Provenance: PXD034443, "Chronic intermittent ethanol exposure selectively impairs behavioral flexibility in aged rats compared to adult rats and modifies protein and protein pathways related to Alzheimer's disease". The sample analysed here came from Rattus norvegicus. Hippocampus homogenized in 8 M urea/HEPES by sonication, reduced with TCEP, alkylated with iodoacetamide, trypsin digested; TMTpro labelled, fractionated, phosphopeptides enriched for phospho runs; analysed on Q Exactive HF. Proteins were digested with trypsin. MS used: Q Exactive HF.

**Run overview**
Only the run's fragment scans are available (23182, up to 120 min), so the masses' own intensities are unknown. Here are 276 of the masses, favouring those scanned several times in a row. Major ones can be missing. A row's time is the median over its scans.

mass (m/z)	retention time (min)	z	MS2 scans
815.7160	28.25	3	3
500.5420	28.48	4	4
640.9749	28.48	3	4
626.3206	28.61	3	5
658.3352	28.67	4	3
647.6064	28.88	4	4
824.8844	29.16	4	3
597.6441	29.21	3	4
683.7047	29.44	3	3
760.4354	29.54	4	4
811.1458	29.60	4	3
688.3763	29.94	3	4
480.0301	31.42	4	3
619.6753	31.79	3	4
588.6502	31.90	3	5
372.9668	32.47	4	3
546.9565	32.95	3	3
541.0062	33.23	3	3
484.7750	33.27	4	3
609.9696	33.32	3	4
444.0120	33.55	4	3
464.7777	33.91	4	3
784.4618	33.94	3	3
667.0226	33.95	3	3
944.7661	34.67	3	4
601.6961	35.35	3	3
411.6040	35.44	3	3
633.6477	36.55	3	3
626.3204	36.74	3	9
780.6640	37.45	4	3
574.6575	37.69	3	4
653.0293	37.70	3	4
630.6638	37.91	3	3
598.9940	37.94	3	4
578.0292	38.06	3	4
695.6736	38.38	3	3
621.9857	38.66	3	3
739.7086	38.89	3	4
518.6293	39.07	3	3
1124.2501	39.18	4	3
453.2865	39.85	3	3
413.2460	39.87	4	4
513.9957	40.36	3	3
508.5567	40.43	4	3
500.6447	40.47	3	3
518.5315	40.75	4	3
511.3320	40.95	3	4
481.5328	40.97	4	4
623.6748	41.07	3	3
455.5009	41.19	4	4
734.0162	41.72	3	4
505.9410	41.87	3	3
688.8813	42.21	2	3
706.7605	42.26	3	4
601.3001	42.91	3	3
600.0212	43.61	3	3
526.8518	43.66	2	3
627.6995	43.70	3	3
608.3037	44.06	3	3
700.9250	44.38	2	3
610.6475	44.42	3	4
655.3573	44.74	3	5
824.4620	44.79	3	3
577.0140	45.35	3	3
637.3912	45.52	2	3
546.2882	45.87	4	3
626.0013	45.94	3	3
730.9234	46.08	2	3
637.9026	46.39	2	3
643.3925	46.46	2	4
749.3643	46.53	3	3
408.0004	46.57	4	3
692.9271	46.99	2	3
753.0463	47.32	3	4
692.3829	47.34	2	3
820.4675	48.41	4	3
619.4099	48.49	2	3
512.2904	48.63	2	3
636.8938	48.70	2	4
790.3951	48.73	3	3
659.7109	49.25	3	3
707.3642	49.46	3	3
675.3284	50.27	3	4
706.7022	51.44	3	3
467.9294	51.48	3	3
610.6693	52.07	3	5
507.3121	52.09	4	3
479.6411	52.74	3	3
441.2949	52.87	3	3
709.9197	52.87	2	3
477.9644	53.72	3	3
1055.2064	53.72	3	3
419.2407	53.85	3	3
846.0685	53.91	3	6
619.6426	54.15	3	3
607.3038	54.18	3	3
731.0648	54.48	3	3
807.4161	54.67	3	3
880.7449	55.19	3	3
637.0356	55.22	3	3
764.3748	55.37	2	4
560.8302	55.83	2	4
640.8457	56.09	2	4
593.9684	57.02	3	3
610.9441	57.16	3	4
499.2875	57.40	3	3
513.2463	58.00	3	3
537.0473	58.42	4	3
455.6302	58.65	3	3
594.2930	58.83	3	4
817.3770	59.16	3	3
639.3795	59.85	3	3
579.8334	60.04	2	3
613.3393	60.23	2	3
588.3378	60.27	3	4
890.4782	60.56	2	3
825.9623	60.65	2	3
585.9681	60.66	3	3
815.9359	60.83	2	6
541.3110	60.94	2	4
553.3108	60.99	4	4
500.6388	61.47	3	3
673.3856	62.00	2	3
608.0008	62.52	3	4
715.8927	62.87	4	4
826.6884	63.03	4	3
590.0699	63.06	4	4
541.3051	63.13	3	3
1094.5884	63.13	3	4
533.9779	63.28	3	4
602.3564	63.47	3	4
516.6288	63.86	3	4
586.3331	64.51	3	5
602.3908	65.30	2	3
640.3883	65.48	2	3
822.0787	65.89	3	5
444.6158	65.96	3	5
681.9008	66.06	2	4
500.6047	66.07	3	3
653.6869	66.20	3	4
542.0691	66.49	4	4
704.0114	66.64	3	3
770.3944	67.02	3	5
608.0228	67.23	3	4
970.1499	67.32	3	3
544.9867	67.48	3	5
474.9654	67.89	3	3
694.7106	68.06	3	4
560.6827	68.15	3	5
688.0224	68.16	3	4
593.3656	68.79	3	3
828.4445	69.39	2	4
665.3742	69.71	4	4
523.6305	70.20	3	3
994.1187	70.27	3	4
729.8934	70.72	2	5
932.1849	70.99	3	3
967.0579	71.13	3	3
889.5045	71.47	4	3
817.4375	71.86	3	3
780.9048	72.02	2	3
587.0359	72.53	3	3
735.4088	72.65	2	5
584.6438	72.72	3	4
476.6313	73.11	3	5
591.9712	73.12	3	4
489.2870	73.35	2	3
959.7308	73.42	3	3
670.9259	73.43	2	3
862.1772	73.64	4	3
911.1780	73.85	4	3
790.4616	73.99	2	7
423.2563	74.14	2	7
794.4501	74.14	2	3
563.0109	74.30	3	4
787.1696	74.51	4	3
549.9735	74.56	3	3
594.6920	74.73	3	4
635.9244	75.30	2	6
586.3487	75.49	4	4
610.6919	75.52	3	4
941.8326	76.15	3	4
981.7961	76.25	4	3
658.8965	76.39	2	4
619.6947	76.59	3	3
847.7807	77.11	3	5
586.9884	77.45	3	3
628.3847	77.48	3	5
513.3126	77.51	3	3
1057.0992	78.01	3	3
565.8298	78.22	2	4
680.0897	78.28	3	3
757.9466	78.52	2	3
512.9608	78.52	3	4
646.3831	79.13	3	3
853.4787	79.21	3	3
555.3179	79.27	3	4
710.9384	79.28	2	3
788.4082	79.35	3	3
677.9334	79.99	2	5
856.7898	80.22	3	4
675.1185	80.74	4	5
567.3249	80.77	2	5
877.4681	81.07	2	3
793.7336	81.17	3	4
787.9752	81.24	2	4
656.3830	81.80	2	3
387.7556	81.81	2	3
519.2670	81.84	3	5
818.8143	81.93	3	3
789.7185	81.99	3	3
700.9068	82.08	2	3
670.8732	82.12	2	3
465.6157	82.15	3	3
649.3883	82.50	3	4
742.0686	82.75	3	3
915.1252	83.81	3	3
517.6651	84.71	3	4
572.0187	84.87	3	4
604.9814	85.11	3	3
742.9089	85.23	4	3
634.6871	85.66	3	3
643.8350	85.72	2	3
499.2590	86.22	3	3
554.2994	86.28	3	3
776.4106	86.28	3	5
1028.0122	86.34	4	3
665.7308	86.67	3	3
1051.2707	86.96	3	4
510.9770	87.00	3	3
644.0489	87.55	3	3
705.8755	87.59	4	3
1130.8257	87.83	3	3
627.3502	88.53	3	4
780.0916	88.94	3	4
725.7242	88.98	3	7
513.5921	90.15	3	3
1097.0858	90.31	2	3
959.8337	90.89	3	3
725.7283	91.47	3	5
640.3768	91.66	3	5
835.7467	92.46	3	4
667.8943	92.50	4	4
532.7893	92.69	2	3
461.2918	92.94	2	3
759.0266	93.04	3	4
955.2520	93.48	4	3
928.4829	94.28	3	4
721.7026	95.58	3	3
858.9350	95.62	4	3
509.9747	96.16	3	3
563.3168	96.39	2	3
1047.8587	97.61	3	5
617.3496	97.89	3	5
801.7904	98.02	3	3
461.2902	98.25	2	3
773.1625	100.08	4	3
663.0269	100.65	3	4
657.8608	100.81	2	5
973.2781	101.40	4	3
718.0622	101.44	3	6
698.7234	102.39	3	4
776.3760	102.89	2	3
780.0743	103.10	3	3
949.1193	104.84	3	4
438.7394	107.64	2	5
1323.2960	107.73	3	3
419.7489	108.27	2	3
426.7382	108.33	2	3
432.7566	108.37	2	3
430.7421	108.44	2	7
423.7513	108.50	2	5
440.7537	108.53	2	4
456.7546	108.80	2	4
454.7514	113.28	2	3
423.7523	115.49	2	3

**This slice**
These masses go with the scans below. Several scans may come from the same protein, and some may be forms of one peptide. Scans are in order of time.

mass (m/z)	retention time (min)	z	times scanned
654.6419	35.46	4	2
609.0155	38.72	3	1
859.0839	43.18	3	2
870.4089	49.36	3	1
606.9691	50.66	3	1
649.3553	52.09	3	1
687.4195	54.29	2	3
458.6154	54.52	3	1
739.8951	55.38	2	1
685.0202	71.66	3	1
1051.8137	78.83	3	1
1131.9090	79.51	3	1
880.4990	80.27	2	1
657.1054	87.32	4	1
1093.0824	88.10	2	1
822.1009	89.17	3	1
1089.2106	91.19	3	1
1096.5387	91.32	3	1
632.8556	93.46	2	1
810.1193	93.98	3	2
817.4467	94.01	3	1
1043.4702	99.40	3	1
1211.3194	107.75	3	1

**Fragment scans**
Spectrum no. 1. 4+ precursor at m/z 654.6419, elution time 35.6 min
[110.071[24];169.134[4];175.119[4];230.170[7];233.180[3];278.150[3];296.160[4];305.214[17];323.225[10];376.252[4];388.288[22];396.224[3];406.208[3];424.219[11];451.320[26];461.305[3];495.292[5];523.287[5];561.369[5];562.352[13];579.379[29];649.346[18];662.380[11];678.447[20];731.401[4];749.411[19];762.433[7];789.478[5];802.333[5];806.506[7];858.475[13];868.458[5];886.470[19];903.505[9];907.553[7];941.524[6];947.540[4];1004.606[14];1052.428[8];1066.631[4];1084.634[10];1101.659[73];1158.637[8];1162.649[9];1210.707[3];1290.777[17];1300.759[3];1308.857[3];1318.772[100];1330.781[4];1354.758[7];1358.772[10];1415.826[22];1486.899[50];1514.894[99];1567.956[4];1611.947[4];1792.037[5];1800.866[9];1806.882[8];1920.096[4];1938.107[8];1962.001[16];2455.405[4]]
Peak identities: y1 +K(tmtpro) 451.320; y2 +Q 579.379; y3 +V 678.447; y4 +Q 806.506; y5 +T 907.553; y6 +P 1004.606; y7 +P 1101.659; b1 +(tmtpro)-A 376.252; b4 +TGQ 662.380; b5 +S 749.411; b6 +H 886.470; b7 +K(tmtpro) 1318.772; b8 +P 1415.826; b9 +V 1514.894; b10 +P 1611.947; b13 +PTQ 1938.107; y2-H2O 561.369; y2-NH3 562.352; y4-NH3 789.478; y7-NH3 1084.634; b5-H2O 731.401; b6-H2O 868.458; b7-H2O 1300.759; b12-H2O 1792.037; b13-H2O 1920.096; a6 858.475; a7 1290.777; a9 1486.899; PPT-H2O internal 278.150; PPT internal 296.160; PPTQ internal 424.219; PPTQV internal 523.287; Imm-H 110.071; cleaved tag 305.214
Proposed peptide: (tmtpro)-ATGQSHK(tmtpro)PVPPTQVQK(tmtpro)
Certainty: 0.99
Also possible: none close

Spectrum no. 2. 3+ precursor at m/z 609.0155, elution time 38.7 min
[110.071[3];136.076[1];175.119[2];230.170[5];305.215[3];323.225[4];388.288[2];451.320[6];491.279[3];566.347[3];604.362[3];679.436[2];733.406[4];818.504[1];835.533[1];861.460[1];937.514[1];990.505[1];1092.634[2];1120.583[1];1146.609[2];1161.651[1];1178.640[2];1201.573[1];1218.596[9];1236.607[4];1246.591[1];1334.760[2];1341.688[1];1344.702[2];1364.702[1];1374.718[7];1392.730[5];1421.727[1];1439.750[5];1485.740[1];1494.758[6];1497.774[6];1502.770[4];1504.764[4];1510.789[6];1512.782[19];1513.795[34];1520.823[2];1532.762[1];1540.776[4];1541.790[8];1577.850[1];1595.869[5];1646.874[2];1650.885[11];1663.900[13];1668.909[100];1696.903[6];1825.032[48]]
Peak identities: y1 +K(tmtpro) 451.320; y2 +D 566.347; y3 +I 679.436; y4 +R 835.533; y6 +QE 1092.634; y8 +IE 1334.760; b2 +(tmtpro)-GE 491.279; b3 +I 604.362; b4 +E 733.406; b5 +Q 861.460; b6 +E 990.505; b7 +R 1146.609; b9 +ID 1374.718; y4-NH3 818.504; precursor 1825.032; cleaved tag 305.215
Proposed peptide: (tmtpro)-GEIEQERIDK(tmtpro)
Certainty: 0.50
Also possible: (tmtpro)-GEIEQERLDK(tmtpro), 0.40
The I/L forms fit the peaks equally well.

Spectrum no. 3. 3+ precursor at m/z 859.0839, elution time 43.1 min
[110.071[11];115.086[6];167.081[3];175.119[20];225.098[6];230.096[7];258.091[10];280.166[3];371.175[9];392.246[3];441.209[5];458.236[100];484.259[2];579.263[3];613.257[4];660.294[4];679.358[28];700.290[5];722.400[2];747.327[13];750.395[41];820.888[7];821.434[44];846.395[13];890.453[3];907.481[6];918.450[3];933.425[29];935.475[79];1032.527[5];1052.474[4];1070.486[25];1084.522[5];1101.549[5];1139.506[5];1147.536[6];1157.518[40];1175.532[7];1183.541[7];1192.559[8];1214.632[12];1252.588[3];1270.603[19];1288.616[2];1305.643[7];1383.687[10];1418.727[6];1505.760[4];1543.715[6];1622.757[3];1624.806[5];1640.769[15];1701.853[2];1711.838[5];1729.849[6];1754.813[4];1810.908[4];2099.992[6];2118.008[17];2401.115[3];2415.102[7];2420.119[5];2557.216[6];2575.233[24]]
Peak identities: y1 +R 175.119; y4 +PAD 458.236; y6 +SD 660.294; y7 +S 747.327; y8 +V 846.395; y9 +S 933.425; y10 +H 1070.486; y11 +S 1157.518; y11(2+) 579.263; y12 +I 1270.603; y13 +L 1383.687; y14 +C(cam) 1543.715; y15 +P 1640.769; y15(2+) 820.888; y16 +N 1754.813; b1 +(tmtpro)-S 392.246; b4 +SEA 679.358; b5 +A 750.395; b6 +A 821.434; b7 +N 935.475; b8 +P 1032.527; b9 +C(cam) 1192.559; b10 +L 1305.643; b11 +I 1418.727; b12 +S 1505.760; b14 +HS 1729.849; b18 2118.008; b21 +PAD 2401.115; y4-NH3 441.209; y10-H2O 1052.474; y11-H2O 1139.506; y12-H2O 1252.588; y15-H2O 1622.757; b7-NH3 918.450; b9-NH3 1175.532; b10-NH3 1288.616; b13-H2O 1624.806; b14-H2O 1711.838; b15-H2O 1810.908; b18-H2O 2099.992; a5 722.400; a7 907.481; a14 1701.853; precursor 2575.233; SH internal 225.098; PC(cam)-CO internal 230.096; PC(cam) internal 258.091; PC(cam)L internal 371.175; PC(cam)LI internal 484.259; Imm-H 110.071
Proposed peptide: (tmtpro)-SSEAAANPC(cam)LISHSVSSDPADR
Certainty: 0.99
Also possible: none close

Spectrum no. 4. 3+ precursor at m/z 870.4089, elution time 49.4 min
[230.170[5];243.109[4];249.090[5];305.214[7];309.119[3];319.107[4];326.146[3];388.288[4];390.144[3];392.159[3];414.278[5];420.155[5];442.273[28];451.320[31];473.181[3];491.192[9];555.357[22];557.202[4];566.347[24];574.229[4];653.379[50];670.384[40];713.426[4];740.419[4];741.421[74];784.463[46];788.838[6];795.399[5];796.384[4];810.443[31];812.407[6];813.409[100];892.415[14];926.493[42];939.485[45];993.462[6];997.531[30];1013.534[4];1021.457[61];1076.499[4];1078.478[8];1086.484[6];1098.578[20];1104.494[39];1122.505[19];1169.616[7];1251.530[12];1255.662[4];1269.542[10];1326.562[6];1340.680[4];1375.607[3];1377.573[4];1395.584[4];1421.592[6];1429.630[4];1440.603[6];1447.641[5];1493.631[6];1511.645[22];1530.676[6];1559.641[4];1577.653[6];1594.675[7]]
Peak identities: y1 +K(tmtpro) 451.320; y2 +D 566.347; y3 +S 653.379; y4 +C(cam) 813.409; y5 +I 926.493; y6 +A 997.531; y7 +T 1098.578; y8 +A 1169.616; y10 +GN 1340.680; b1 +(tmtpro)-H 442.273; b2 +L 555.357; b3 +D 670.384; b4 +A 741.421; b5 +C(triox) 892.415; b6 +E 1021.457; b7 +T 1122.505; b8 +M(ox) 1269.542; b9 +G 1326.562; b10 +N 1440.603; b11 +A 1511.645; y4-H2O 795.399; y4-NH3 796.384; b7-H2O 1104.494; b8-H2O 1251.530; b11-CH4SO 1447.641; b11-H2O 1493.631; b12-H2O 1594.675; a1 414.278; a4 713.426; a6 993.462; GNA internal 243.109; TM(ox) internal 249.090; M(ox)GN internal 319.107; M(ox)GNA internal 390.144; TM(ox)GN internal 420.155; cleaved tag 305.214
Proposed peptide: (tmtpro)-HLDAC(triox)ETM(ox)GNATAIC(cam)SDK(tmtpro)
Certainty: 0.90
Also possible: none close

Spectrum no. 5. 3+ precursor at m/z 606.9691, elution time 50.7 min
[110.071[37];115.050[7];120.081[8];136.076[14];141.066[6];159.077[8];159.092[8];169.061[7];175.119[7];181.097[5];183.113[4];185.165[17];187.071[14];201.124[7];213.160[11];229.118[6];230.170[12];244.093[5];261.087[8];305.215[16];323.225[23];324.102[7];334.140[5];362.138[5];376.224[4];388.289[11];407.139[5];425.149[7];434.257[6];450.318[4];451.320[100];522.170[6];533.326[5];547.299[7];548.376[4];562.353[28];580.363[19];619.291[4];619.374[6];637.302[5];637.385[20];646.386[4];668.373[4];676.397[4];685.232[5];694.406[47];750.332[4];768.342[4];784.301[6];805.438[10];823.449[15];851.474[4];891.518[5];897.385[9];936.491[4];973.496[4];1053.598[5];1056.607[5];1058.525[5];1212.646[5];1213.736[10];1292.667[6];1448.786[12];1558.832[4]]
Peak identities: y1 +K(tmtpro) 451.320; y2 +E 580.363; y3 +G 637.385; y4 +G 694.406; y5 +E 823.449; b2 +IV 213.160; b3 +Y 376.224; b5 +C(cam)T 637.302; b6 +M 768.342; b7 +E 897.385; y2-H2O 562.353; y3-H2O 619.374; y4-H2O 676.397; y5-H2O 805.438; b5-H2O 619.291; b6-H2O 750.332; a2 185.165; GG internal 115.050; EG-CO internal 159.077; EG-H2O internal 169.061; EG internal 187.071; EV-CO internal 201.124; EV internal 229.118; EGG internal 244.093; YC(cam) internal 324.102; TME internal 362.138; YC(cam)T-H2O internal 407.139; YC(cam)T internal 425.149; C(cam)TME internal 522.170; Imm-Y 136.076; cleaved tag 305.215
Proposed peptide: IVYC(cam)TMEVEGGEK(tmtpro)
Certainty: 0.99
Also possible: none close

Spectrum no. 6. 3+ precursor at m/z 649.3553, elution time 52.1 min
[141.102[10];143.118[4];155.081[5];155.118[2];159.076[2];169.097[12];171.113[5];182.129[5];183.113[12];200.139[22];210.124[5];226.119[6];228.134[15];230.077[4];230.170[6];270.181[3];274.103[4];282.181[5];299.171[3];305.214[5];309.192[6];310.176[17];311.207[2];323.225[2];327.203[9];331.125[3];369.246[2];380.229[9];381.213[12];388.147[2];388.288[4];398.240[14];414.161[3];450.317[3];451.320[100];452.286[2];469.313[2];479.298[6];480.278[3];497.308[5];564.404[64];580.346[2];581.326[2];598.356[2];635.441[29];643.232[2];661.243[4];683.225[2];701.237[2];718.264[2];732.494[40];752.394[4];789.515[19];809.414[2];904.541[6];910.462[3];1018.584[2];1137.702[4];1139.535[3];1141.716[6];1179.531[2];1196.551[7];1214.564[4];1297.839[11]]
Peak identities: y1 +K(tmtpro) 451.320; y2 +L 564.404; y3 +A 635.441; y4 +P 732.494; y5 +G 789.515; y6 +D 904.541; y7 +N 1018.584; b2 +QV 228.134; b3 +V 327.203; b4 +A 398.240; b5 +V 497.308; b6 +T 598.356; b13 1214.564; b2-H2O 210.124; b3-H2O 309.192; b3-NH3 310.176; b4-H2O 380.229; b4-NH3 381.213; b5-H2O 479.298; b5-NH3 480.278; b6-H2O 580.346; b6-NH3 581.326; b8-H2O 752.394; b9-H2O 809.414; b10-H2O 910.462; b12-H2O 1139.535; b13-H2O 1196.551; a2 200.139; a5 469.313; PA-CO internal 141.102; VA-CO internal 143.118; GP internal 155.081; TG internal 159.076; PA internal 169.097; VA internal 171.113; GPA internal 226.119; ND internal 230.077; VVA internal 270.181; TGD internal 274.103; PAL internal 282.181; TND internal 331.125; DGTN internal 388.147; cleaved tag 305.214
Proposed peptide: QVVAVTGDGTNDGPALK(tmtpro)
Certainty: 0.99
Also possible: none close

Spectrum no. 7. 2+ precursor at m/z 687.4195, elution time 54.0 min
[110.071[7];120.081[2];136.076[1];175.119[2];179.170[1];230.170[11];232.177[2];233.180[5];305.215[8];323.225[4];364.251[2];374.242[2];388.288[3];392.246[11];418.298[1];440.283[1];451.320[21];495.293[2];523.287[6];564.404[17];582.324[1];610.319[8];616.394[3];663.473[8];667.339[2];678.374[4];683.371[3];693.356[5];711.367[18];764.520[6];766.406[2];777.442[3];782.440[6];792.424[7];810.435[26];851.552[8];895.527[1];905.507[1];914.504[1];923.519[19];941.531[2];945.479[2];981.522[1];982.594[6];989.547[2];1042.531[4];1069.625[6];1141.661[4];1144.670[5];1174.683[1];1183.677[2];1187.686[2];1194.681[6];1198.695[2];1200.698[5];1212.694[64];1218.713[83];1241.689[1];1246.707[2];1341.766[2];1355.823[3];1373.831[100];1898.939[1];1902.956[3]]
Peak identities: y1 +K(tmtpro) 451.320; y2 +L 564.404; y3 +V 663.473; y4 +T 764.520; y5 +S 851.552; y6 +M 982.594; b1 +(tmtpro)-S 392.246; b2 +M 523.287; b3 +S 610.319; b4 +T 711.367; b5 +V 810.435; b6 +L 923.519; b4-H2O 693.356; b5-H2O 792.424; b6-H2O 905.507; a1 364.251; a2 495.293; a3 582.324; a4 683.371; a5 782.440; a6 895.527; precursor 1373.831; cleaved tag 305.215
Proposed peptide: (tmtpro)-SMSTVLK(tmtpro)
Certainty: 0.55
Also possible: (tmtpro)-SMSTVIK(tmtpro), 0.40
The I/L forms fit the peaks equally well.

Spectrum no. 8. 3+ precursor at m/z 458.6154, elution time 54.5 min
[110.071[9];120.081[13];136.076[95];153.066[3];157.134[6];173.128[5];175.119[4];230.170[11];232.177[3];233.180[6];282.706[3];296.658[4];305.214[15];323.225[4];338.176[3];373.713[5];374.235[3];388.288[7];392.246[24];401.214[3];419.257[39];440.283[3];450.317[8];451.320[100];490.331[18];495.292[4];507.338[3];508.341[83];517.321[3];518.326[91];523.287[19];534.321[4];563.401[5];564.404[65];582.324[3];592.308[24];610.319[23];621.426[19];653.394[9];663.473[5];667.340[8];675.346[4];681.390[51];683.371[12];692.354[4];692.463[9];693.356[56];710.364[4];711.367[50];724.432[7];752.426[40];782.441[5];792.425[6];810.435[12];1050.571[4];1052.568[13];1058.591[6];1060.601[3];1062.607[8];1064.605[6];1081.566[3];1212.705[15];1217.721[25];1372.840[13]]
Peak identities: y1 +K(tmtpro) 451.320; y2 +L 564.404; y2(2+) 282.706; y3 +V 663.473; b1 +(tmtpro)-S 392.246; b2 +M 523.287; b3 +S 610.319; b4 +T 711.367; b5 +V 810.435; b3-H2O 592.308; b4-H2O 693.356; b5-H2O 792.425; a2 495.292; a3 582.324; a4 683.371; a5 782.441; cleaved tag 305.214
Proposed peptide: (tmtpro)-SMSTVLK(tmtpro)
Certainty: 0.55
Also possible: (tmtpro)-SMSTVIK(tmtpro), 0.40
The I/L forms fit the peaks equally well.

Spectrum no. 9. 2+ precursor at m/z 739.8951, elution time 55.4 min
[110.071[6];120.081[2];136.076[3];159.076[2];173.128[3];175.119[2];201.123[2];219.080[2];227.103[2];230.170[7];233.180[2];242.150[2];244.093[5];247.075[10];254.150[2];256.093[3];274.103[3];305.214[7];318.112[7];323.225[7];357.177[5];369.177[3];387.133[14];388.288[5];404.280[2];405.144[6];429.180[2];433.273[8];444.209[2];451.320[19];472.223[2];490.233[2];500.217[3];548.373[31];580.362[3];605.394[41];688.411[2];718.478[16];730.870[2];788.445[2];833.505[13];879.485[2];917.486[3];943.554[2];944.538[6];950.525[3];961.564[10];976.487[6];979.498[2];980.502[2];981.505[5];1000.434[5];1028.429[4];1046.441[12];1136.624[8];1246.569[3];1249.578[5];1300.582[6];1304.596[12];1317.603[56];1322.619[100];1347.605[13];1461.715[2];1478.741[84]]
Peak identities: y1 +K(tmtpro) 451.320; y2 +P 548.373; y3 +G 605.394; y4 +L 718.478; y5 +D 833.505; y6 +Q 961.564; b2 +MD 247.075; b3 +A 318.112; b4 +S 405.144; y6-H2O 943.554; y6-NH3 944.538; b4-H2O 387.133; b5-H2O 500.217; a2 219.080; DAS-H2O internal 256.093; DAS internal 274.103; IQD internal 357.177; SIQD internal 444.209; cleaved tag 305.214
Proposed peptide: MDASIQDLGPK(tmtpro)
Certainty: 0.99
Also possible: none close

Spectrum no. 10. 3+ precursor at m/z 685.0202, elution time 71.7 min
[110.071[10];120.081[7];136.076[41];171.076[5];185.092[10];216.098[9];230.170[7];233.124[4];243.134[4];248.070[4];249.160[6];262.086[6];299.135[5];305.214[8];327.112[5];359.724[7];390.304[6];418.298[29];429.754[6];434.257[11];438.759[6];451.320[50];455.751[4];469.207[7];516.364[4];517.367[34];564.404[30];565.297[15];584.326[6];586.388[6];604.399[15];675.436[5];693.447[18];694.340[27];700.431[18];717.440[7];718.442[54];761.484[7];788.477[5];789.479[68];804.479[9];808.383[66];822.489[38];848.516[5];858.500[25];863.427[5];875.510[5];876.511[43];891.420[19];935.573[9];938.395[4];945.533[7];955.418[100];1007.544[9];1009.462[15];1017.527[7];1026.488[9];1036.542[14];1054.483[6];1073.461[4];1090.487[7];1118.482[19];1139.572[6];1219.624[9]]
Peak identities: y1 +K(tmtpro) 451.320; y2 +L 564.404; y3 +E 693.447; y4 +E 822.489; y5 +I 935.573; b1 +(tmtpro)-E 434.257; b2 +M 565.297; b3 +E 694.340; b4 +N 808.383; b5 +M(ox) 955.418; b6 +Y 1118.482; y3-H2O 675.436; y4-H2O 804.479; b5-CH4SO 891.420; b5-NH3 938.395; b6-CH4SO 1054.483; a6 1090.487; IE internal 243.134; NM(ox) internal 262.086; Imm-Y 136.076; cleaved tag 305.214
Proposed peptide: (tmtpro)-EMENM(ox)YIEELK(tmtpro)
Certainty: 0.99
Also possible: none close

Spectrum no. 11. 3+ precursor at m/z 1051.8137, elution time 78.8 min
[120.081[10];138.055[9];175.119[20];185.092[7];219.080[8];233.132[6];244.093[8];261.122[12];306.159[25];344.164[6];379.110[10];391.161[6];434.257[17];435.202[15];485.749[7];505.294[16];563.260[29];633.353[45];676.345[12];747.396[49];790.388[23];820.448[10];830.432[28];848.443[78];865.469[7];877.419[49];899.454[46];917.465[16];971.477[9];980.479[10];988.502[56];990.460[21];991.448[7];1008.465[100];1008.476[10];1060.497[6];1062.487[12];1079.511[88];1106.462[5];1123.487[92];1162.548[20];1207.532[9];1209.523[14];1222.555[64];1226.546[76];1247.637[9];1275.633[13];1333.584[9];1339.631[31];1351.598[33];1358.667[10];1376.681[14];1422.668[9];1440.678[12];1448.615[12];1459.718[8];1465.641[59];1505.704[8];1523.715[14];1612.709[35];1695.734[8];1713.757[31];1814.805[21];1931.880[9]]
Peak identities: y1 +R 175.119; y2 +M 306.159; y3 +E 435.202; y4 +Q 563.260; y5 +I 676.345; y6 +N 790.388; y7 +S 877.419; y8 +M 1008.465; y9 +D 1123.487; y10 +V 1222.555; y11 +E 1351.598; y12 +N 1465.641; y13 +F 1612.709; y14 +T 1713.757; y15 +T 1814.805; b1 +(tmtpro)-E 434.257; b2 +A 505.294; b3 +Q 633.353; b4 +N 747.396; b5 +T 848.443; b6 +C(cam) 1008.476; b7 +A 1079.511; b8 +M(ox) 1226.546; b9 +L 1339.631; b10 +T 1440.678; b14 1931.880; y9-NH3 1106.462; y11-H2O 1333.584; y12-NH3 1448.615; y14-H2O 1695.734; b5-H2O 830.432; b6-H2O 990.460; b6-NH3 991.448; b7-NH3 1062.487; b8-CH4SO 1162.548; b8-NH3 1209.523; b9-CH4SO 1275.633; b10-CH4SO 1376.681; b10-H2O 1422.668; b11-H2O 1523.715; a5 820.448; a6 980.479; AM(ox) internal 219.080; NE internal 244.093; C(cam)AM(ox) internal 379.110; FNE internal 391.161; Imm-F 120.081
Proposed peptide: (tmtpro)-EAQNTC(cam)AM(ox)LTTFNEVDMSNIQEMR
Certainty: 0.99
Also possible: none close

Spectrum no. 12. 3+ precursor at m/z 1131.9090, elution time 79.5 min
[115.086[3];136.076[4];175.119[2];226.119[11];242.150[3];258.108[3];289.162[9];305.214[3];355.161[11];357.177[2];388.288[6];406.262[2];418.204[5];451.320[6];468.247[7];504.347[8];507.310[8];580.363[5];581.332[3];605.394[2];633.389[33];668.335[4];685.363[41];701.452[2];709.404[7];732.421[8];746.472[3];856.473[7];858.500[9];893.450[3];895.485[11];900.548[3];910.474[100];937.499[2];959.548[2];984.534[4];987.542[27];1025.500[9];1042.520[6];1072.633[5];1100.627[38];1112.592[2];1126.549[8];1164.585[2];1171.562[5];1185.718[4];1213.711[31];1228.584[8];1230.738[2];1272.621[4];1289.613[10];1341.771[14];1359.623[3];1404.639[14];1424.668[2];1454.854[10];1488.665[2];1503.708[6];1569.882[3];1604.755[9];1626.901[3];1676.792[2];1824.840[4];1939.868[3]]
Peak identities: y1 +R 175.119; y3 +GG 289.162; y4 +E 418.204; y7 +PGL 685.363; y9 +PQ 910.474; y10 +D 1025.500; y11 +T 1126.549; y12 +Y 1289.613; y13 +D 1404.639; y14 +V 1503.708; y15 +T 1604.755; y17 +GY 1824.840; y18 +D 1939.868; b2 +K(tmtpro)A 504.347; b3 +E 633.389; b5 +PQ 858.500; b6 +E 987.542; b7 +L 1100.627; b8 +L 1213.711; b9 +Q 1341.771; b10 +L 1454.854; b11 +D 1569.882; b12 +G 1626.901; b13(2+) +Y 895.485; y7-NH3 668.335; y9-NH3 893.450; b14-NH3(2+) 937.499; a3 605.394; a6 959.548; a7 1072.633; a8 1185.718; PQ internal 226.119; LQ internal 242.150; QE internal 258.108; EPQ internal 355.161; QLD internal 357.177; PQEL internal 468.247; PQELL internal 581.332; Imm-Y 136.076; cleaved tag 305.214
Proposed peptide: K(tmtpro)AEPQELLQLDGYTVDYTDPQPGLEGGR
Certainty: 0.99
Also possible: none close

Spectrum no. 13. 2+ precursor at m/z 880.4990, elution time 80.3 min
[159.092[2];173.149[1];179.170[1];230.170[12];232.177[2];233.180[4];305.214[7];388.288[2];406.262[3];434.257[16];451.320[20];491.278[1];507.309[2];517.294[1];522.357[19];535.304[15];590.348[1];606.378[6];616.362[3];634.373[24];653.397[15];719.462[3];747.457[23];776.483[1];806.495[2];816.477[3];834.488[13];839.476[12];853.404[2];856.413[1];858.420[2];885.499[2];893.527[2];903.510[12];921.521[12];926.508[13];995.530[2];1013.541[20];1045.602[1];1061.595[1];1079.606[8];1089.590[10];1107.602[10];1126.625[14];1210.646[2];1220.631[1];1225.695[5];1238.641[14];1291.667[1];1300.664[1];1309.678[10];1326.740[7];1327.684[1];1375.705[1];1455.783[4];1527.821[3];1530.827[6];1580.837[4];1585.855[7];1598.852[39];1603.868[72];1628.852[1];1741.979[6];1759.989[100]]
Peak identities: y1 +K(tmtpro) 451.320; y2 +A 522.357; y3 +M 653.397; y4 +W 839.476; y5 +S 926.508; y6 +S 1013.541; y7 +L 1126.625; y8 +V 1225.695; y9 +T 1326.740; b1 +(tmtpro)-E 434.257; b2 +T 535.304; b3 +V 634.373; b4 +L 747.457; b5 +S 834.488; b6 +S 921.521; b7 +W 1107.602; b8 +M 1238.641; b9 +A 1309.678; y6-H2O 995.530; b2-H2O 517.294; b3-H2O 616.362; b5-H2O 816.477; b6-H2O 903.510; b7-H2O 1089.590; b8-H2O 1220.631; b9-H2O 1291.667; a1 406.262; a2 507.309; a3 606.378; a4 719.462; a5 806.495; a6 893.527; a7 1079.606; a8 1210.646; precursor 1759.989; Imm-W 159.092; cleaved tag 305.214
Proposed peptide: (tmtpro)-ETVLSSWMAK(tmtpro)
Certainty: 0.99
Also possible: none close

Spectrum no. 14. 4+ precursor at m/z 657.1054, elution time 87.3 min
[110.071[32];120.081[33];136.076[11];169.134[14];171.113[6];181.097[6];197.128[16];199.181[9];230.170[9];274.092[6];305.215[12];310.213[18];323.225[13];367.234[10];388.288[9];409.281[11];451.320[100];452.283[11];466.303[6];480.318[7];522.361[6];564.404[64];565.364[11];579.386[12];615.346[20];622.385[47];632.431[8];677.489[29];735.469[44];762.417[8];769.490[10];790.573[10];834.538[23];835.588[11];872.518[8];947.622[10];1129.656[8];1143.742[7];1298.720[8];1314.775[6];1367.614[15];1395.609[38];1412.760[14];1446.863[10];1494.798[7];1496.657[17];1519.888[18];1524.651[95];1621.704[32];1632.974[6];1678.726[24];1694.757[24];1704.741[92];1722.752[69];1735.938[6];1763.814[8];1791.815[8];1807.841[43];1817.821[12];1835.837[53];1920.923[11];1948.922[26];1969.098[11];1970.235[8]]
Peak identities: y1 +K(tmtpro) 451.320; y2 +I 564.404; y3 +L 677.489; y4 +L 790.573; y12 1735.938; b1 +(tmtpro)-F 452.283; b2 +Y 615.346; b3 +F 762.417; b8 1395.609; b9 +E 1524.651; b10 +P 1621.704; b11 +T 1722.752; b12 +L 1835.837; b13 +L 1948.922; b11-H2O 1704.741; b12-H2O 1817.821; a8 1367.614; a9 1496.657; a11 1694.757; a12 1807.841; a13 1920.923; Imm-H 110.071; Imm-F 120.081; Imm-Y 136.076; cleaved tag 305.215
Proposed peptide: (tmtpro)-FYFQC(cam)EGHEPTLLLIK(tmtpro) plus a sodium ion in place of a proton (+21.982 Da), site not determined
Certainty: 0.90
Also possible: none close

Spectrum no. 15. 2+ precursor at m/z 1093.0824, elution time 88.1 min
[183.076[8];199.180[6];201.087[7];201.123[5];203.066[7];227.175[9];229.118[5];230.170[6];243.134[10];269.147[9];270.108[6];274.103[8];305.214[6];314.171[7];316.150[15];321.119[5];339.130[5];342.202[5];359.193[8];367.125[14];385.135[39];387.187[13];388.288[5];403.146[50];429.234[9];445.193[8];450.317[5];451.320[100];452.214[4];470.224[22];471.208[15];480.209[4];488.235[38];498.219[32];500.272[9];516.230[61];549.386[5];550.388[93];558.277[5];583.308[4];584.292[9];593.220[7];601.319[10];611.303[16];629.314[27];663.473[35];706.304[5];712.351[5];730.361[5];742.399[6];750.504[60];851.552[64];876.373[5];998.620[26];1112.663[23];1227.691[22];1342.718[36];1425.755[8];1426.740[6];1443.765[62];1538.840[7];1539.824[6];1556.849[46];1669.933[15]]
Peak identities: y1 +K(tmtpro) 451.320; y2 +V 550.388; y3 +I 663.473; y4 +S 750.504; y5 +T 851.552; y6 +F 998.620; y7 +N 1112.663; y8 +D 1227.691; y9 +D 1342.718; y10 +T 1443.765; y11 +L 1556.849; y12 +I 1669.933; b2 +EA 201.087; b4 +SD 403.146; b5 +I 516.230; b6 +I 629.314; b7 +L 742.399; y10-H2O 1425.755; y10-NH3 1426.740; y11-H2O 1538.840; y11-NH3 1539.824; b2-H2O 183.076; b3-H2O 270.108; b4-H2O 385.135; b5-H2O 498.219; b6-H2O 611.303; a5 488.235; a6 601.319; II-CO internal 199.180; SI internal 201.123; SD internal 203.066; II internal 227.175; DI internal 229.118; ASD internal 274.103; SDI internal 316.150; DII internal 342.202; ASDI internal 387.187; SDII internal 429.234; LTDD internal 445.193; cleaved tag 305.214
Proposed peptide: EASDIILTDDNFTSIVK(tmtpro)
Certainty: 0.99
Also possible: none close

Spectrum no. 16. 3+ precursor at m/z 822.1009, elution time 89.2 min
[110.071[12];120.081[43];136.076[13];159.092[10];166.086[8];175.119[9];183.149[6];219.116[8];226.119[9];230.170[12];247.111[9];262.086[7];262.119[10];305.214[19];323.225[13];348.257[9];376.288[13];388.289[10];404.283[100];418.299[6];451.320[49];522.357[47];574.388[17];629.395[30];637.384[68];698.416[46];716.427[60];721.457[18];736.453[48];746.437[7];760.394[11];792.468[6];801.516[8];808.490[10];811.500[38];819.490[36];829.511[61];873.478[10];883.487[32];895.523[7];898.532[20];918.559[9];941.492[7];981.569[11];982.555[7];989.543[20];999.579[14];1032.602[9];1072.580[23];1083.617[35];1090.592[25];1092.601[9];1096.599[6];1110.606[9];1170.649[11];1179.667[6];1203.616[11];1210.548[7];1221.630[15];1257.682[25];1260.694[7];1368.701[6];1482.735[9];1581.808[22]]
Peak identities: y1 +K(tmtpro) 451.320; y2 +A 522.357; y3 +D 637.384; y4 +V 736.453; y5 +M(ox) 883.487; y6 +V 982.555; y7 +N 1096.599; b1 +(tmtpro)-V 404.283; b3 +PQ 629.395; b4 +S 716.427; b5 +I 829.511; b6 +C(cam) 989.543; b7 +T 1090.592; b8 +M 1221.630; b9 +F 1368.701; b10 +N 1482.735; b11 +V 1581.808; y5-CH4SO 819.490; y6-CH4SO 918.559; y7-CH4SO 1032.602; y8-CH4SO 1179.667; b4-H2O 698.416; b5-H2O 811.500; b7-H2O 1072.580; b8-H2O 1203.616; a1 376.288; a5 801.516; VM(ox)-CO internal 219.116; PQ internal 226.119; VM(ox) internal 247.111; C(cam)T internal 262.086; FN internal 262.119; Imm-F 120.081; cleaved tag 305.214
Proposed peptide: (tmtpro)-VPQSIC(cam)TMFNVM(ox)VDAK(tmtpro)
Certainty: 0.99
Also possible: none close

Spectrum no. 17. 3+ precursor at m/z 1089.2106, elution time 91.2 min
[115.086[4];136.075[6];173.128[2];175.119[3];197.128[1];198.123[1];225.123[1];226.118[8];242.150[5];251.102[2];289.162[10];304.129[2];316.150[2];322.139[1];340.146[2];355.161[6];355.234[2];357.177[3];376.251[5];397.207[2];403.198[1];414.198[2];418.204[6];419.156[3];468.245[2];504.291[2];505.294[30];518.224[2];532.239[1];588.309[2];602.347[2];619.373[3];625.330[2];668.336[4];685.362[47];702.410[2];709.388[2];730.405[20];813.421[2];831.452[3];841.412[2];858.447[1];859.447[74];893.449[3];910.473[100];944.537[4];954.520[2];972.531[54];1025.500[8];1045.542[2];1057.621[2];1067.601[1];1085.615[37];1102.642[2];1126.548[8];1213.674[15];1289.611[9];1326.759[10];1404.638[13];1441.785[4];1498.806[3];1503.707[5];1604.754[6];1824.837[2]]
Relative to scan 12, this peptide measures about 128.10 Da lighter. Recurring here: scan 12's y9, y10, y11, y12, y13, y14, y15 and y17. Shifted by that mass: scan 12's b2 to 376.251 (b1 here), b3 to 505.294 (b2 here), b5 to 730.405 (b4 here), b6 to 859.447 (b5 here), b7 to 972.531 (b6 here).
Peak identities: y1 +R 175.119; y3 +GG 289.162; y4 +E 418.204; y6 +GL 588.309; y7 +P 685.362; y8 +Q 813.421; y9 +P 910.473; y10 +D 1025.500; y11 +T 1126.548; y12 +Y 1289.611; y13 +D 1404.638; y14 +V 1503.707; y15 +T 1604.754; y17 +GY 1824.837; b1 +(tmtpro)-A 376.251; b2 +E 505.294; b3 +P 602.347; b4 +Q 730.405; b5 +E 859.447; b6 +L 972.531; b7 +L 1085.615; b8 +Q 1213.674; b9 +L 1326.759; b10 +D 1441.785; b11 +G 1498.806; y7-NH3 668.336; y9-NH3 893.449; b6-H2O 954.520; b7-H2O 1067.601; a4 702.410; a5 831.452; a6 944.537; a7 1057.621; PQ-CO internal 198.123; PQ internal 226.118; LQ internal 242.150; GYT-H2O internal 304.129; TVD internal 316.150; GYT internal 322.139; EPQ internal 355.161; LLQ internal 355.234; QLD internal 357.177; PGLE internal 397.207; QLDG internal 414.198; PQEL internal 468.245; PQELLQ internal 709.388; Imm-Y 136.075
Proposed peptide: (tmtpro)-AEPQELLQLDGYTVDYTDPQPGLEGGR
Certainty: 0.99
Also possible: none close

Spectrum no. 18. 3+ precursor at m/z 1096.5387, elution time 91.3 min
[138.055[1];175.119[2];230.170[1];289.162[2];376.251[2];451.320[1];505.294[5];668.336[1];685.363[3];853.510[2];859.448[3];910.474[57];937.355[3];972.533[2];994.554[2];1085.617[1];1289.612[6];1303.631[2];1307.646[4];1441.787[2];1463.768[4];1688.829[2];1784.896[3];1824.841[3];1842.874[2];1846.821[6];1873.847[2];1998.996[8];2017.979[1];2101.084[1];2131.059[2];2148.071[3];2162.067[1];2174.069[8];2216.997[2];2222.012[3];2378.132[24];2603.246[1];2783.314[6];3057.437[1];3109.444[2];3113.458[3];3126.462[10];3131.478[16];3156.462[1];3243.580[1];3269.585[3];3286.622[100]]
Against scan 17, this peptide measures about 21.98 Da heavier. Recurring here: scan 17's b6, b7, y1, y3, y7, y9, y12 and y17. Moved by the same mass: that scan's b10 to 1463.768.
Peak identities: y1 +R 175.119; y3 +GG 289.162; y7 685.363; y9 +PQ 910.474; y12 +YTD 1289.612; y17 1824.841; y25 2783.314; b1 +(tmtpro)-A 376.251; b2 +E 505.294; b5 +PQE 859.448; b6 +L 972.533; b7 +L 1085.617; b10 +QLD(na) 1463.768; b13 +GYT 1784.896; b15 +VD 1998.996; b16 +Y 2162.067; b18 +TD 2378.132; b20 +PQ 2603.246; y7-NH3 668.336
Proposed peptide: (tmtpro)-AEPQELLQLDGYTVDYTDPQPGLEGGR, carrying a sodium ion in place of a proton (+21.982 Da) at an undetermined site
Certainty: 0.90
Also possible: none close

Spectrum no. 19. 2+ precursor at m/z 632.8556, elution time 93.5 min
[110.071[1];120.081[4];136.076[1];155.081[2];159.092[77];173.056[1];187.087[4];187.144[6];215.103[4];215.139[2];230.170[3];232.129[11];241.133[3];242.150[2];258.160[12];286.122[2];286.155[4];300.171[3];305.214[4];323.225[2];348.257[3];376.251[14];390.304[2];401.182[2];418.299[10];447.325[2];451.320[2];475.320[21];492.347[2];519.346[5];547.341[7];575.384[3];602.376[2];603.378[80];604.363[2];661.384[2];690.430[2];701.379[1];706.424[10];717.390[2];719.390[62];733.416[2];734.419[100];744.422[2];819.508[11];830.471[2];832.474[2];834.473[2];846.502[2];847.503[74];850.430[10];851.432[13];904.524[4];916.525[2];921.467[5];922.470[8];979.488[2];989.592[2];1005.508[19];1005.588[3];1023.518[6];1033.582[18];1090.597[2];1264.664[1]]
Peak identities: y2 +VN 232.129; b1 +(tmtpro)-A 376.251; b2 +V 475.320; b3 +Q 603.378; b4 +M 734.419; b5 +L 847.503; b6 +W 1033.582; y2-NH3 215.103; y3-NH3 401.182; b4-NH3 717.390; b5-NH3 830.471; a1 348.257; a2 447.325; a3 575.384; a4 706.424; a5 819.508; a6 1005.588; WV-CO internal 258.160; WV internal 286.155; LW internal 300.171; Imm-W 159.092; cleaved tag 305.214
Proposed peptide: (tmtpro)-AVQMLWVN
Certainty: 0.98
Also possible: none close

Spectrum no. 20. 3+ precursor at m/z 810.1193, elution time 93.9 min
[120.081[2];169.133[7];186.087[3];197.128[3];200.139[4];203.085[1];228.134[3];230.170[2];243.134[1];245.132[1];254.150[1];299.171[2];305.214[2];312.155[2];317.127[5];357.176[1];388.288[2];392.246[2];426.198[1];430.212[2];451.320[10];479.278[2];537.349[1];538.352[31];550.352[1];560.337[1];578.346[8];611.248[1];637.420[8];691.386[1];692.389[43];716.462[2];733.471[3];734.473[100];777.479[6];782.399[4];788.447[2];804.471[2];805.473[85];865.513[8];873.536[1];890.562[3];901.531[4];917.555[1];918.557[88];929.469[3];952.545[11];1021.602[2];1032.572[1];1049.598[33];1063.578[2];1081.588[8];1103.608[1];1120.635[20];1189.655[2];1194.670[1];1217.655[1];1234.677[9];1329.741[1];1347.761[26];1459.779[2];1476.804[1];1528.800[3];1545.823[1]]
Peak identities: y1 +K(tmtpro) 451.320; y2 +S 538.352; y3 +V 637.420; y4 +P 734.473; y5 +M 865.513; y6 +S 952.545; y7 +E 1081.588; y8 +L 1194.670; b1 +(tmtpro)-S 392.246; b2 +S 479.278; b3 +V 578.346; b4 +N 692.389; b5 +L 805.473; b6 +L 918.557; b7 +M 1049.598; b8 +A 1120.635; b9 +N 1234.677; b10 +L 1347.761; b11 +E 1476.804; y4-H2O 716.462; y7-H2O 1063.578; b3-H2O 560.337; b5-NH3 788.447; b6-NH3 901.531; b7-NH3 1032.572; b8-NH3 1103.608; b9-NH3 1217.655; b10-H2O 1329.741; b11-NH3 1459.779; b12-H2O 1545.823; a3 550.352; a5 777.479; a6 890.562; a7 1021.602; PV-CO internal 169.133; AN internal 186.087; PV internal 197.128; NL-CO internal 200.139; MA internal 203.085; NL internal 228.134; LE internal 243.134; LM internal 245.132; ANL internal 299.171; MAN internal 317.127; NLE internal 357.176; LMAN internal 430.212; cleaved tag 305.214
Proposed peptide: (tmtpro)-SSVNLLMANLESMPVSK(tmtpro)
Certainty: 0.99
Also possible: none close

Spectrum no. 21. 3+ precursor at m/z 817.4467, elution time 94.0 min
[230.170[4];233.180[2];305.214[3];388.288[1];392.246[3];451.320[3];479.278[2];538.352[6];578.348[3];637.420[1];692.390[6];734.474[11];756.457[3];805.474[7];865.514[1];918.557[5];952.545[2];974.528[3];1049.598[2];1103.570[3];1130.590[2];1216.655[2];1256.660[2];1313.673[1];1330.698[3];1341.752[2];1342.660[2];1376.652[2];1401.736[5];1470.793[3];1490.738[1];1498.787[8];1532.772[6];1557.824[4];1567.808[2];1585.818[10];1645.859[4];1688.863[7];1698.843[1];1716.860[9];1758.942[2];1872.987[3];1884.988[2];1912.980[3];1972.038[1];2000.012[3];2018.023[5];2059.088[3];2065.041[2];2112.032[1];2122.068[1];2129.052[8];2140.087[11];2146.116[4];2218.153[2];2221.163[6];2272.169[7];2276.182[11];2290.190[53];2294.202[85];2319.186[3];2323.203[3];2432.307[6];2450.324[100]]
Against scan 20, the neutral mass is about 21.98 Da heavier. The peaks in common include scan 20's b6, b7, y1, y2, y3, y4, y5 and y6. Shifted by that mass: that scan's b11 to 1498.787, y7 to 1103.570, y8 to 1216.655.
Peak identities: y1 +K(tmtpro) 451.320; y2 +S 538.352; y3 +V 637.420; y4 +P 734.474; y5 +M 865.514; y6 +S 952.545; y7 +E(na) 1103.570; y8 +L 1216.655; y9 +N 1330.698; y10 +A 1401.736; y11 +M 1532.772; y12 +L 1645.859; y13 +L 1758.942; y14 +N 1872.987; y15 +V 1972.038; y16 +S 2059.088; b1 +(tmtpro)-S 392.246; b2 +S 479.278; b3 +V 578.348; b4 +N 692.390; b5 +L 805.474; b6 +L 918.557; b7 +M 1049.598; b11 1498.787; b12 +S 1585.818; b13 +M 1716.860; b15 +PV 1912.980; b16 +S 2000.012; y9-NH3 1313.673; b12-H2O 1567.808; b13-H2O 1698.843; a11 1470.793; a12 1557.824; a13 1688.863; a15 1884.988; precursor 2450.324; cleaved tag 305.214
Proposed peptide: (tmtpro)-SSVNLLMANLESMPVSK(tmtpro) and a sodium ion in place of a proton (+21.982 Da), position not fixed by the fragments
Certainty: 0.90
Also possible: none close

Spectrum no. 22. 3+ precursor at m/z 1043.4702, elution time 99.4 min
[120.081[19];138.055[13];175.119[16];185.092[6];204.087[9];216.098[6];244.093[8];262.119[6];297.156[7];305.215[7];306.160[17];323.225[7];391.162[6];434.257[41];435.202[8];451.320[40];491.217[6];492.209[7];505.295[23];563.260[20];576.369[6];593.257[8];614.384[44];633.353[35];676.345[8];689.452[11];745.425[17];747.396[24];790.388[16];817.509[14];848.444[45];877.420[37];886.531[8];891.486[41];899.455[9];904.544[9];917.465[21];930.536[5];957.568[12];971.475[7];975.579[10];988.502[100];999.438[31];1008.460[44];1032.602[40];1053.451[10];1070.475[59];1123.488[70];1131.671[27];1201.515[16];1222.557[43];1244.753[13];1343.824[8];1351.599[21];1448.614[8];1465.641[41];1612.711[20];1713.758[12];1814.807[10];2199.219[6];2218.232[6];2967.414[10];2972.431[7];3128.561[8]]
Against scan 11, this peptide measures about 25.03 Da lighter. Recurring here: that scan's y8, y9, y10, y11, y12, y13, y14 and y15. Shifted by that mass: scan 11's b8 to 1201.515.
Peak identities: y1 +R 175.119; y2 +M 306.160; y3 +E 435.202; y4 +Q 563.260; y5 +I 676.345; y6 +N 790.388; y7 +S 877.420; y8 +M 1008.460; y9 +D 1123.488; y10 +V 1222.557; y11 +E 1351.599; y12 +N 1465.641; y13 +F 1612.711; y14 +T 1713.758; y15 +T 1814.807; b1 +(tmtpro)-E 434.257; b2 +A 505.295; b3 +Q 633.353; b4 +N 747.396; b5 +T 848.444; b6 +C(triox) 999.438; b7 +A 1070.475; b8 +M 1201.515; y12-NH3 1448.614; b7-NH3 1053.451; NT internal 216.098; NE internal 244.093; FN internal 262.119; FNE internal 391.162; TFNE internal 492.209; Imm-F 120.081; cleaved tag 305.215
Proposed peptide: (tmtpro)-EAQNTC(triox)AMLTTFNEVDMSNIQEMR
Certainty: 0.90
Also possible: none close

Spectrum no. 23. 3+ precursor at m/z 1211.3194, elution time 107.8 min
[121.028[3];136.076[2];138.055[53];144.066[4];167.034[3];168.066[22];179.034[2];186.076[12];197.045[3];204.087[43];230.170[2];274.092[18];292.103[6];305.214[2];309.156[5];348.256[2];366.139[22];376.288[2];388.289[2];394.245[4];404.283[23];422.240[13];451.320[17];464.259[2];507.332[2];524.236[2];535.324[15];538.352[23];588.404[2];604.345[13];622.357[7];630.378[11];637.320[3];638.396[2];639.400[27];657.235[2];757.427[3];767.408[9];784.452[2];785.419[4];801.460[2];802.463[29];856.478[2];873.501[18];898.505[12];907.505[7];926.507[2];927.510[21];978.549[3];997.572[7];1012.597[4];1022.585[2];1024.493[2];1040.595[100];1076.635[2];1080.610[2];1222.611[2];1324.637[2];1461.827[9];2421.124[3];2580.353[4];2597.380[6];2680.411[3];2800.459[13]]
Peak identities: y1 +K(tmtpro) 451.320; y2 +S 538.352; y3 +T 639.400; y4 +Y 802.463; y5 +A 873.501; y6 +C(triox) 1024.493; y9 +SVN 1324.637; b1 +(tmtpro)-V 404.283; b3 +PE 630.378; b5 +PE 856.478; b6 +A 927.510; b7 +I 1040.595; b11 1461.827; y4-H2O 784.452; b7-H2O 1022.585; a1 376.288; a7 1012.597; PPN internal 309.156; IPPN internal 422.240; PEPEA internal 524.236; PPNIL internal 535.324; PPNILS internal 622.357; PEPEAI internal 637.320; Imm-Y 136.076; cleaved tag 305.214
Proposed peptide: (tmtpro)-VPEPEAIPPNILSYLVTGISVNC(triox)AYTSK(tmtpro)
Certainty: 0.40
Also possible: none close

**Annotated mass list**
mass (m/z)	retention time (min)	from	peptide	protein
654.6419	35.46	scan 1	(tmtpro)-ATGQSHK(tmtpro)PVPPTQVQK(tmtpro)	Cadps
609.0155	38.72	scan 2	(tmtpro)-GEIEQERIDK(tmtpro) (I or L uncertain)	Atp2b1 (or a close relative)
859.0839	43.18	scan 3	(tmtpro)-SSEAAANPC(cam)LISHSVSSDPADR	Tbc1d24
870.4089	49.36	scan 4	(tmtpro)-HLDAC(triox)ETM(ox)GNATAIC(cam)SDK(tmtpro)	Atp2b1 (or a close relative)
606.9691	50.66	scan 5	IVYC(cam)TMEVEGGEK(tmtpro)	Cadps
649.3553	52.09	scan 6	QVVAVTGDGTNDGPALK(tmtpro)	Atp2b1 (or a close relative)
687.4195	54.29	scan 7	(tmtpro)-SMSTVLK(tmtpro) (I or L uncertain)	Atp2b1 (or a close relative)
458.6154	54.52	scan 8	(tmtpro)-SMSTVLK(tmtpro) (I or L uncertain)	Atp2b1 (or a close relative)
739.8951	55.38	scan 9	MDASIQDLGPK(tmtpro)	Tbc1d24
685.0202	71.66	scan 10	(tmtpro)-EMENM(ox)YIEELK(tmtpro)	Cadps
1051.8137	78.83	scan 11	(tmtpro)-EAQNTC(cam)AM(ox)LTTFNEVDMSNIQEMR	Dlst
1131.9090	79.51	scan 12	K(tmtpro)AEPQELLQLDGYTVDYTDPQPGLEGGR	Cadps
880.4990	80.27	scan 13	(tmtpro)-ETVLSSWMAK(tmtpro)	Cadps
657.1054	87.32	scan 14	(tmtpro)-FYFQC(cam)EGHEPTLLLIK(tmtpro) + a sodium ion in place of a proton (+21.982 Da) (site open)	Tbc1d24
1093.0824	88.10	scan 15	EASDIILTDDNFTSIVK(tmtpro)	Atp2b1 (or a close relative)
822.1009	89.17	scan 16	(tmtpro)-VPQSIC(cam)TMFNVM(ox)VDAK(tmtpro)	Cadps
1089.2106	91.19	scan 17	(tmtpro)-AEPQELLQLDGYTVDYTDPQPGLEGGR	Cadps
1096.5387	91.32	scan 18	(tmtpro)-AEPQELLQLDGYTVDYTDPQPGLEGGR and a sodium ion in place of a proton (+21.982 Da), position not fixed by the fragments	Cadps
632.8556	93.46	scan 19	(tmtpro)-AVQMLWVN	Atp2b1 (or a close relative)
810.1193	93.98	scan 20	(tmtpro)-SSVNLLMANLESMPVSK(tmtpro)	Cadps
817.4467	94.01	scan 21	(tmtpro)-SSVNLLMANLESMPVSK(tmtpro) and a sodium ion in place of a proton (+21.982 Da), position not fixed by the fragments	Cadps
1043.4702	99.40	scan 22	(tmtpro)-EAQNTC(triox)AMLTTFNEVDMSNIQEMR	Dlst
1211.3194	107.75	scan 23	(tmtpro)-VPEPEAIPPNILSYLVTGISVNC(triox)AYTSK(tmtpro) (only a guess)	Atp2b1, if the peptide is right

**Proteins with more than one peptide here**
- Scans 1, 5, 10, 12, 13, 16, 17, 18, 20 and 21: 8 peptides of Calcium-dependent secretion activator 1 (Cadps, Q62717). These scans cover residues 229-238, 332-359, 416-428, 561-588, 620-635 and 1066-1081 of its 1289 residues.
- Scans 2, 4, 6, 7, 8, 15 and 19: 6 peptides of Plasma membrane calcium-transporting ATPase 1 (Atp2b1, P11505). These scans cover residues 459-476, 584-590, 748-757, 790-806, 824-840 and 884-891 of its 1220 residues. Each could also come from a close relative. Scan 23 may belong here too.
- Scans 3, 9 and 14: 3 peptides of TBC1 domain family member 24 (Tbc1d24, A0A0G2K5B0). These scans cover residues 15-25, 382-397 and 460-481 of its 562 residues.